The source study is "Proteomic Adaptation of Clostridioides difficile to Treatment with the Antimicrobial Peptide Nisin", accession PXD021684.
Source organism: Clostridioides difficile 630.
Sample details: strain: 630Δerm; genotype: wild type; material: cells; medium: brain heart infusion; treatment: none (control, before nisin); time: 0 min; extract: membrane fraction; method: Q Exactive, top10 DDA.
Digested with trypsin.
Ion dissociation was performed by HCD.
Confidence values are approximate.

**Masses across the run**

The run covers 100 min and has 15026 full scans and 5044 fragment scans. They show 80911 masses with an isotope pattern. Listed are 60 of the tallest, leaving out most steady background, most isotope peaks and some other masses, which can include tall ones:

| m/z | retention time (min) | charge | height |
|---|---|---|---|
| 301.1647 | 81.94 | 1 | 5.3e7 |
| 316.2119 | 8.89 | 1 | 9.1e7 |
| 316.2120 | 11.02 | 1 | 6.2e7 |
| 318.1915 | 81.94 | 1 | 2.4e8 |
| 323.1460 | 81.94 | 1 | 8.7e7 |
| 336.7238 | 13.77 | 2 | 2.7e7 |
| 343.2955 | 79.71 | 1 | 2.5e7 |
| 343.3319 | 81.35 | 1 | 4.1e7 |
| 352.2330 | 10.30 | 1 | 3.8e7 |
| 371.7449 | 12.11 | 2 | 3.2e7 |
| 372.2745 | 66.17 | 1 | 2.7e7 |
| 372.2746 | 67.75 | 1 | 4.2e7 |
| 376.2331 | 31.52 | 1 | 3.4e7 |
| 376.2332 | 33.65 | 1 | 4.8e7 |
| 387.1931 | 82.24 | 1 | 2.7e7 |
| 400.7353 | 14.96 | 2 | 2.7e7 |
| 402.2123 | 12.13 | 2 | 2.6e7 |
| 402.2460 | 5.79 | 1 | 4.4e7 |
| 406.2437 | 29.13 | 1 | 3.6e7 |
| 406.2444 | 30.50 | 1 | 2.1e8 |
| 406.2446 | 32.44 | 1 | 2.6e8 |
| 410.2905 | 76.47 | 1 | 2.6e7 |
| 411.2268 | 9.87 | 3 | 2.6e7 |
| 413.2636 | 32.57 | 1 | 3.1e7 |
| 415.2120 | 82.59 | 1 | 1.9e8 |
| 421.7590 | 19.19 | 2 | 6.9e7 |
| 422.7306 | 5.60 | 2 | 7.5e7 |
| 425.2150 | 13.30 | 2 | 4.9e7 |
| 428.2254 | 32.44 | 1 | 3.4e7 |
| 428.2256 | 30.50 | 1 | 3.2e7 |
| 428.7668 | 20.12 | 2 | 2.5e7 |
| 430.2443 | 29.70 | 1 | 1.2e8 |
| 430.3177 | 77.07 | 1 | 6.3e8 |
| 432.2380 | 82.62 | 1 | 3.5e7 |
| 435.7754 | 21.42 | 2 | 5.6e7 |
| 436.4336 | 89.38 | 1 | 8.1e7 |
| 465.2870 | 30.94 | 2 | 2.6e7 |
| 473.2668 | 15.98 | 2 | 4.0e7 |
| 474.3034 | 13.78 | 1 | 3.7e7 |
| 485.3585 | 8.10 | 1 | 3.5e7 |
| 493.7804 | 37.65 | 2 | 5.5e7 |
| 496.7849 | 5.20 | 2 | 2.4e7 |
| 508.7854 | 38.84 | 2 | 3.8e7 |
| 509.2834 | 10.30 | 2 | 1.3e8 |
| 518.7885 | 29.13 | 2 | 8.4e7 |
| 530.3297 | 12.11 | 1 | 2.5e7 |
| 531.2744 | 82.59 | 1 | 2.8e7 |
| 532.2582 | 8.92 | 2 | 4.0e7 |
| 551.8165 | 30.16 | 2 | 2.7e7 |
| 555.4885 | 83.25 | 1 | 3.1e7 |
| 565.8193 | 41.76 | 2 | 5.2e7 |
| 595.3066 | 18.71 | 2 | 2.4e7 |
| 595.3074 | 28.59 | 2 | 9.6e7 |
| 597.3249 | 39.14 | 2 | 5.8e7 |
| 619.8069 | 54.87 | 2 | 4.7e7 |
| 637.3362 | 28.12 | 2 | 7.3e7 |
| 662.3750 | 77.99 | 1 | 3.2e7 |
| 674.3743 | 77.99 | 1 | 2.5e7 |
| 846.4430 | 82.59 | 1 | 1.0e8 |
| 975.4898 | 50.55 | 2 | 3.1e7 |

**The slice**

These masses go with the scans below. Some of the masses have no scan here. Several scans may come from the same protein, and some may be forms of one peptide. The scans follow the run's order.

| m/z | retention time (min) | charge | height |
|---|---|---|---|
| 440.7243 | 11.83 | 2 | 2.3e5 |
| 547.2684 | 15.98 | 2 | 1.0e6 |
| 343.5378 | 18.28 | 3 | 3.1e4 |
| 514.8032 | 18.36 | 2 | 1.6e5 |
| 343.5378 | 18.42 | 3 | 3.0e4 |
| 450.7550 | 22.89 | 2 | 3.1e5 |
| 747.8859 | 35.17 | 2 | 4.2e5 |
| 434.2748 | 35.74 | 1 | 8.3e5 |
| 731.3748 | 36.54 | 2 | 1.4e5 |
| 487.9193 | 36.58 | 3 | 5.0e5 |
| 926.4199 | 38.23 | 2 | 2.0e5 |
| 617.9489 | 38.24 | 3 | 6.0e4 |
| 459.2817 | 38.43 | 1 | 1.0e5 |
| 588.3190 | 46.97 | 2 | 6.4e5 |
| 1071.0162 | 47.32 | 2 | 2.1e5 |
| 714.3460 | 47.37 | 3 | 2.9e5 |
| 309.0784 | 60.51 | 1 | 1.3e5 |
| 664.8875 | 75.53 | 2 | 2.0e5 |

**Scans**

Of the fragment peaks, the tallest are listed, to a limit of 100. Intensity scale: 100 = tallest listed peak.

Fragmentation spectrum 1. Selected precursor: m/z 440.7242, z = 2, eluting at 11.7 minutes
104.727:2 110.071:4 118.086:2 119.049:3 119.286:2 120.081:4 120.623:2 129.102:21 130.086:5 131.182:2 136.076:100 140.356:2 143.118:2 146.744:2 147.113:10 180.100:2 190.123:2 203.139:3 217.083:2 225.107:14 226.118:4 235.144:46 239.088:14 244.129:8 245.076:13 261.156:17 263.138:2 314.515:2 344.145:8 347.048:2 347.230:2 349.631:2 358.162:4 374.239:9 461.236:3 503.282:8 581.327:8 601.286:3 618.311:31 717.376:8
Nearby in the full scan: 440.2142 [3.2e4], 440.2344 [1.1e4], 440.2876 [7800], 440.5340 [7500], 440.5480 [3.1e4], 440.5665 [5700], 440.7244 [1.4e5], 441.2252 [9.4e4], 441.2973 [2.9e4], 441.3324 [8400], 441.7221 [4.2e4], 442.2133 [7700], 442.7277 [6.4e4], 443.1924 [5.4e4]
Peak assignments: 129.102 [y1-H2O], 130.086 [y1-NH3], 136.076 [Y immonium], 147.113 [y1], 217.083 [int. DE-CO], 235.144 [a2], 244.129 [y2-NH3], 245.076 [int. DE], 261.156 [y2], 263.138 [b2], 344.145 [int. VDE], 358.162 [int. DEL], 374.239 [y3], 503.282 [y4], 601.286 [y5-NH3], 618.311 [y5], 717.376 [y6]
Likeliest peptide: YVDELNK [confident]

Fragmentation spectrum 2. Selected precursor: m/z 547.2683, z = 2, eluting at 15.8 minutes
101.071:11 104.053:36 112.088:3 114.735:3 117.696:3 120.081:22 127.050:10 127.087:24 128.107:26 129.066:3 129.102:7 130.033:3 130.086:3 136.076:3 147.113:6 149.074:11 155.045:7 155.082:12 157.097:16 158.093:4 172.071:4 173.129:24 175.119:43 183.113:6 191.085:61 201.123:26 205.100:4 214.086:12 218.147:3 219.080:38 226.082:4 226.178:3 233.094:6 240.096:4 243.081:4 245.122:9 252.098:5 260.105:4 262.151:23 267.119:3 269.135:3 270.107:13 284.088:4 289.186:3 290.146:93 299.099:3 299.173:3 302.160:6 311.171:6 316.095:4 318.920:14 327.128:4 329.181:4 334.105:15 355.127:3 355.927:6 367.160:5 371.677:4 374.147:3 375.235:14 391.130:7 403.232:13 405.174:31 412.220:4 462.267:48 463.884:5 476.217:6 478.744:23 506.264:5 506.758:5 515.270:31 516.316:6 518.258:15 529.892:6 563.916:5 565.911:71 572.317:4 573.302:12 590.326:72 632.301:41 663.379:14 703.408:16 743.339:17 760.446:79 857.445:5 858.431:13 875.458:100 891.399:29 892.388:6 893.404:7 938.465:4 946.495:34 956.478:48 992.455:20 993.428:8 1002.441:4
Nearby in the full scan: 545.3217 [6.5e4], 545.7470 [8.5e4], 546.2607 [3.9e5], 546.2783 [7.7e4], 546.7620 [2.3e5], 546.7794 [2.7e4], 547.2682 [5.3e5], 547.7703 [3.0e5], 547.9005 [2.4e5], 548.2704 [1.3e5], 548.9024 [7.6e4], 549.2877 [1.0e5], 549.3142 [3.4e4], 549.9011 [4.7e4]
Peak assignments: 101.071 [Q immonium], 104.053 [M immonium], 112.088 [R-NH3 immonium], 155.082 [b2-CH4SO], 158.093 [y1-NH3], 173.129 [int. SI-CO], 175.119 [y1], 183.113 [int. SI-H2O], 191.085 [a2], 201.123 [int. SI], 219.080 [b2], 245.122 [y2-NH3], 262.151 [y2], 270.107 [b3-CH4SO], 299.173 [int. GLQ], 311.171 [int. LQS-H2O], 316.095 [b3-H2O], 327.128 [b4-CH4SO], 329.181 [int. LQS], 334.105 [b3], 375.235 [y3], 391.130 [b4], 462.267 [y4], 515.270 [prec-CH4SO^2+], 572.317 [y5-H2O], 573.302 [y5-NH3], 590.326 [y5], 703.408 [y6], 857.445 [y8-H2O], 858.431 [y8-NH3], 875.458 [y8], 946.495 [y9]
Likeliest peptide: M(ox)ADGLQSISR [confident]

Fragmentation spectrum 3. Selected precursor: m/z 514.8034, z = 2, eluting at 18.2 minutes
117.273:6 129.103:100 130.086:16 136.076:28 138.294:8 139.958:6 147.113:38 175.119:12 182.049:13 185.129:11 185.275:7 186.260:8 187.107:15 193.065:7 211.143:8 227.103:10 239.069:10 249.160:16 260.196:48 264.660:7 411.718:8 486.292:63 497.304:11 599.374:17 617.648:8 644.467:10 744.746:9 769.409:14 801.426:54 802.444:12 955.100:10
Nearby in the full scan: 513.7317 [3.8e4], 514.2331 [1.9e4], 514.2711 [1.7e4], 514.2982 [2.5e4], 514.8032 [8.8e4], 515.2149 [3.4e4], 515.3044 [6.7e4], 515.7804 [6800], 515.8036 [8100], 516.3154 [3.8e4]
Peak assignments: 129.103 [y1-H2O], 130.086 [y1-NH3], 147.113 [y1], 187.107 [int. VS], 211.143 [b2-NH3], 227.103 [int. PE], 260.196 [y2], 486.292 [y4], 599.374 [y5], 769.409 [b7], 801.426 [y7]
Likeliest peptide: KVSDIPEIK [confident]

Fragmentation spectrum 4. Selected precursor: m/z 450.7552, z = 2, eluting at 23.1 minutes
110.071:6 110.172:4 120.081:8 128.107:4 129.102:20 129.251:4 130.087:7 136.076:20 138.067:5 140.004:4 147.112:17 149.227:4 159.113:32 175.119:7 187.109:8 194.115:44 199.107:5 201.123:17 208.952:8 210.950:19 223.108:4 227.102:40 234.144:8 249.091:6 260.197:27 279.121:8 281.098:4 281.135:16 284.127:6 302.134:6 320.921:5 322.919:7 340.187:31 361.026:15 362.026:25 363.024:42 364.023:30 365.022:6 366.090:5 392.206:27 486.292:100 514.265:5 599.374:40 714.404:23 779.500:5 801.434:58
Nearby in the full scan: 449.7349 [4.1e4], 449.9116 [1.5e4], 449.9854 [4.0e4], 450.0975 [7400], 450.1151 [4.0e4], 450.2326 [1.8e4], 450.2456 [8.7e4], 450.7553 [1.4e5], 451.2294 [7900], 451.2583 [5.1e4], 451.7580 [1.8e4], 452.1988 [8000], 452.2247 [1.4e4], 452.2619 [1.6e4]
Compared with scan 3, this peptide measures about 128.10 Da lighter. Recurring here: that scan's y1, y2, y4, y5 and y7.
Peak assignments: 129.102 [y1-H2O], 130.087 [y1-NH3], 147.112 [y1], 159.113 [a2], 187.109 [b2], 199.107 [int. PE-CO], 227.102 [int. PE], 260.197 [y2], 284.127 [b3-H2O], 302.134 [b3], 340.187 [int. IPE], 486.292 [y4], 599.374 [y5], 714.404 [y6], 801.434 [y7]
Likeliest peptide: VSDIPEIK [confident]

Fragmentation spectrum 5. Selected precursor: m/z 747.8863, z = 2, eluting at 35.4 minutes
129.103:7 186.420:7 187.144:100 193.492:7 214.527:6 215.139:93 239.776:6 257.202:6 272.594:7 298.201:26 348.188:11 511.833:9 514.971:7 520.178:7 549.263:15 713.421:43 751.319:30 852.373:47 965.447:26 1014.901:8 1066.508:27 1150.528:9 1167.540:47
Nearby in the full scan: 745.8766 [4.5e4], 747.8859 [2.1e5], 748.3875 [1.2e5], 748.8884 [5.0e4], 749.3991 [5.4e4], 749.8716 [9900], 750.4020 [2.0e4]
Peak assignments: 129.103 [y1-H2O], 187.144 [a2], 215.139 [b2], 348.188 [y3], 549.263 [y5], 751.319 [y7], 852.373 [y8], 965.447 [y9], 1066.508 [y10], 1150.528 [y11-NH3], 1167.540 [y11]
Likeliest peptide: TLITTLTSDSNNSK [confident]

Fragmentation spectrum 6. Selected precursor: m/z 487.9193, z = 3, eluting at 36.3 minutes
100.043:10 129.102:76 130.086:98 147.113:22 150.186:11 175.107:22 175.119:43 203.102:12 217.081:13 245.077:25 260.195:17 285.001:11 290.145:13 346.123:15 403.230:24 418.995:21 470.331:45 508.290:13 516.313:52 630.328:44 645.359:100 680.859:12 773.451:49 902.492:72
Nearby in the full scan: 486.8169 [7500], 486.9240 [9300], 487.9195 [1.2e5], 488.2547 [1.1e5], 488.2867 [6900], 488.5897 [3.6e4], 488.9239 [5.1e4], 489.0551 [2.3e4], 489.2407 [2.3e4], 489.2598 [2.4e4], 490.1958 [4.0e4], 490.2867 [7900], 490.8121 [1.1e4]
Peak assignments: 175.107 [a2], 175.119 [y1], 203.102 [b2], 217.081 [int. TD], 245.077 [int. DE], 290.145 [y2], 346.123 [int. TDE], 403.230 [y3], 508.290 [y8^2+], 516.313 [y4], 630.328 [y10^2+], 645.359 [y5], 773.451 [y6], 902.492 [y7]
Likeliest peptide: TTDEIEKEIIDR [confident]

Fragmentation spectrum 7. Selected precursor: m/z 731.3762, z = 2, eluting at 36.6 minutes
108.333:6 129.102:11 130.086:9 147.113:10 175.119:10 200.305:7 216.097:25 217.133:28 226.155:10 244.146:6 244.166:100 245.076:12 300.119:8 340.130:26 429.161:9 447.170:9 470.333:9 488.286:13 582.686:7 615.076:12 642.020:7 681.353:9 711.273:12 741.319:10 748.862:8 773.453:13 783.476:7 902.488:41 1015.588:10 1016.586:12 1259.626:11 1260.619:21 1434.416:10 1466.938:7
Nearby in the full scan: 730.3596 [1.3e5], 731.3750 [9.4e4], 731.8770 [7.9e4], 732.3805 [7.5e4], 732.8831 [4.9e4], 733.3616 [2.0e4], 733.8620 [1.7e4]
The same neutral mass as scan 6, at another charge and at about the same time. The peaks in common include that scan's y1, y6 and y7.
Peak assignments: 175.119 [y1], 300.119 [b3-H2O], 429.161 [b4-H2O], 447.170 [b4], 773.453 [y6], 902.488 [y7], 1015.588 [y8], 1016.586 [y8 iso1], 1259.626 [y10]
Likeliest peptide: TTDEIEKEIIDR [probable]

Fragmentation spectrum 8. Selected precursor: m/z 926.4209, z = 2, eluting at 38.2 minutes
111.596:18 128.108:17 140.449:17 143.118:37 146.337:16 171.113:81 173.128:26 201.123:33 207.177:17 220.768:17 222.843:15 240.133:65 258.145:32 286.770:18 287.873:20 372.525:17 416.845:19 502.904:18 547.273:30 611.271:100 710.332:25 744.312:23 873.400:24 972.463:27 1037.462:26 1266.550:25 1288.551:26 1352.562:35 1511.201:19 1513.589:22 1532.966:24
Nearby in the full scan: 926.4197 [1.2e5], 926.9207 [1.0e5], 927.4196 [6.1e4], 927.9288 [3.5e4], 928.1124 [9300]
Peak assignments: 143.118 [a2], 171.113 [b2], 173.128 [int. LS-CO], 201.123 [int. LS], 240.133 [b3-H2O], 258.145 [b3], 547.273 [y5-CH4SO], 611.271 [y5], 710.332 [y6], 873.400 [y7], 972.463 [y8-CH4SO], 1352.562 [y11]
Likeliest peptide: GLSLESNDYYVSM(ox)TEK [probable]

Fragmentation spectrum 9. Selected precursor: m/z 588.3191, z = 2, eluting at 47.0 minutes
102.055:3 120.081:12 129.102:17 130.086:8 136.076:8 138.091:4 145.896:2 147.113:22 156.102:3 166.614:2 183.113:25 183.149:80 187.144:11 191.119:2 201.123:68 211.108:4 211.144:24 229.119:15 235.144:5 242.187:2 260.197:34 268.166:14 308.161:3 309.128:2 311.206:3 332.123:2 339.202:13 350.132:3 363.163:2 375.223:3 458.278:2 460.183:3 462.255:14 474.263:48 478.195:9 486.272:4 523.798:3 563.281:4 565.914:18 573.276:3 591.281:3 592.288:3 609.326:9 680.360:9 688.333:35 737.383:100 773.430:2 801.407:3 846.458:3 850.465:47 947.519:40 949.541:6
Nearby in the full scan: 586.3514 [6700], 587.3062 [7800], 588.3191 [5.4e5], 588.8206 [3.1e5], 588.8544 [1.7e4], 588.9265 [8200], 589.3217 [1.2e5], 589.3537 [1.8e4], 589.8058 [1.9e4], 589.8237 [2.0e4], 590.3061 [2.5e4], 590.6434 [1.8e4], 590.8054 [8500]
Peak assignments: 102.055 [a1], 120.081 [F immonium], 129.102 [y1-H2O], 130.086 [y1-NH3], 147.113 [y1], 183.149 [int. PL-CO], 201.123 [a2], 211.108 [b2-H2O], 211.144 [int. PL], 229.119 [b2], 242.187 [y2-H2O], 260.197 [y2], 268.166 [int. PLG], 308.161 [b3-H2O], 332.123 [int. FSD-H2O], 339.202 [int. PLGA], 350.132 [int. FSD], 363.163 [int. GAFS], 375.223 [y3], 462.255 [y4], 474.263 [y9^2+], 486.272 [int. PLGAF], 523.798 [y10^2+], 609.326 [y5], 680.360 [y6], 737.383 [y7], 801.407 [b8], 850.465 [y8], 947.519 [y9]
Likeliest peptide: EVPLGAFSDIK [confident]

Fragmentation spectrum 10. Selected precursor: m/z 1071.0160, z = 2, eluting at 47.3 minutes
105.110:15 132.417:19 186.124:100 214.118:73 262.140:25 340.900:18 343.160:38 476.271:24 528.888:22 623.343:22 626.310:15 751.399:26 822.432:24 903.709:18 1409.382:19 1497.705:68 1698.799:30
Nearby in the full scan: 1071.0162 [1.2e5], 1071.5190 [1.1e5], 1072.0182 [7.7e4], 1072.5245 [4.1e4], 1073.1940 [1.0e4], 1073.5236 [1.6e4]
Peak assignments: 186.124 [a2], 214.118 [b2], 262.140 [y2], 343.160 [b3], 476.271 [y4], 623.343 [y5], 626.310 [b6-H2O], 751.399 [y6], 822.432 [y7], 1497.705 [y13]
Likeliest peptide: NVETSLTDTTQEAQFTIDK [probable]

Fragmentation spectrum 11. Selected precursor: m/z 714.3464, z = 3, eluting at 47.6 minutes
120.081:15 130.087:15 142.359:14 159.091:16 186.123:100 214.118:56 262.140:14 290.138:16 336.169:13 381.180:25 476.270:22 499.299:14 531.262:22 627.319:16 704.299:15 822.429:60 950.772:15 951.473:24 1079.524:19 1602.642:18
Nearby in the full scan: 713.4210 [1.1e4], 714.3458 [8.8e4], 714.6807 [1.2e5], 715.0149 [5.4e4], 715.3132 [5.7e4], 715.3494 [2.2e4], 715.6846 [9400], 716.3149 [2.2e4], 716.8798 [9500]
Same neutral mass as scan 10, at another charge and at about the same time. Shared peaks include scan 10's b2, y2, y4 and y7.
Peak assignments: 120.081 [F immonium], 130.087 [y1-NH3], 186.123 [a2], 214.118 [b2], 262.140 [y2], 476.270 [y4], 531.262 [y9-H2O^2+], 822.429 [y7], 951.473 [y8], 1079.524 [y9]
Likeliest peptide: NVETSLTDTTQEAQFTIDK [probable]

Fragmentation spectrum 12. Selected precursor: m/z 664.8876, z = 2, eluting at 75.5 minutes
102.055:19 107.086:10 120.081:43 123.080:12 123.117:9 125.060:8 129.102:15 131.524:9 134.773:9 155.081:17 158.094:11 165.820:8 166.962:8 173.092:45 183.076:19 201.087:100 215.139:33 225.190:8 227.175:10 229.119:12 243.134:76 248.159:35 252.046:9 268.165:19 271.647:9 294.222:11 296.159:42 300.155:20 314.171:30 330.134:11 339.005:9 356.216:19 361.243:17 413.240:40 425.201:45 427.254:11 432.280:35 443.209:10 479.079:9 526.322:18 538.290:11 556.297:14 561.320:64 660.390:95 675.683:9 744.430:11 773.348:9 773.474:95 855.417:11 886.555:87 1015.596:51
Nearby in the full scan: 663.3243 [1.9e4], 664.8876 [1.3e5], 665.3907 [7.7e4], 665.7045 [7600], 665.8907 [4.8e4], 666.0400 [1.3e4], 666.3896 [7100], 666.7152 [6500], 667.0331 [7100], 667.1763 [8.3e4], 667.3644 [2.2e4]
Peak assignments: 102.055 [a1], 129.102 [y1-H2O], 173.092 [a2], 183.076 [b2-H2O], 201.087 [b2], 215.139 [int. IT], 227.175 [int. LI], 229.119 [int. VE], 243.134 [int. LE], 248.159 [y2], 296.159 [b3-H2O], 300.155 [int. VEA], 314.171 [b3], 356.216 [int. LEL], 361.243 [y3], 413.240 [int. IVEA], 425.201 [b4-H2O], 427.254 [int. ALEL], 432.280 [y4], 443.209 [b4], 538.290 [b5-H2O], 556.297 [b5], 561.320 [y5], 660.390 [y6], 773.474 [y7], 886.555 [y8], 1015.596 [y9]
Likeliest peptide: EALELIVEAITK [confident]

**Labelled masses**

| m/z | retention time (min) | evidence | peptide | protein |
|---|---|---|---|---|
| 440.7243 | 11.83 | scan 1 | YVDELNK | Multidrug efflux pump (Q181Y9) |
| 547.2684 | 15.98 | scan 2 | M(ox)ADGLQSISR | Multidrug efflux pump (Q181Y9) |
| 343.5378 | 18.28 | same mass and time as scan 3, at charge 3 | KVSDIPEIK | Multidrug efflux pump (Q181Y9) |
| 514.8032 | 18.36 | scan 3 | KVSDIPEIK | Multidrug efflux pump (Q181Y9) |
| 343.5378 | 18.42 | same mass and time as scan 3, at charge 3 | KVSDIPEIK | Multidrug efflux pump (Q181Y9) |
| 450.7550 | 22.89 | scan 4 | VSDIPEIK | Multidrug efflux pump (Q181Y9) |
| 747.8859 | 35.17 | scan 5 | TLITTLTSDSNNSK | Multidrug efflux pump (Q181Y9) |
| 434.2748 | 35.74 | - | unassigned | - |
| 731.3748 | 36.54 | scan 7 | TTDEIEKEIIDR | Multidrug efflux pump (Q181Y9) |
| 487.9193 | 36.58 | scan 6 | TTDEIEKEIIDR | Multidrug efflux pump (Q181Y9) |
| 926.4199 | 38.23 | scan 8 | GLSLESNDYYVSM(ox)TEK | Multidrug efflux pump (Q181Y9) |
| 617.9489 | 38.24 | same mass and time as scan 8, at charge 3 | GLSLESNDYYVSM(ox)TEK | Multidrug efflux pump (Q181Y9) |
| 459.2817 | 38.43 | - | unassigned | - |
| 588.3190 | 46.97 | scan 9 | EVPLGAFSDIK | Multidrug efflux pump (Q181Y9) |
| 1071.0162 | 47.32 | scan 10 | NVETSLTDTTQEAQFTIDK | Multidrug efflux pump (Q181Y9) |
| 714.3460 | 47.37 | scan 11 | NVETSLTDTTQEAQFTIDK | Multidrug efflux pump (Q181Y9) |
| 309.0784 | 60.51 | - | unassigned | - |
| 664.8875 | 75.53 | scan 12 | EALELIVEAITK | eno |

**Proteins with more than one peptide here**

- Scans 1, 2, 3, 4, 5, 6, 7, 8, 9, 10 and 11: 9 peptides of Multidrug efflux pump (CD630_24070, Q181Y9). These scans cover residues 303-309, 567-605, 621-632, 689-707 and 772-792 of its 1044 residues.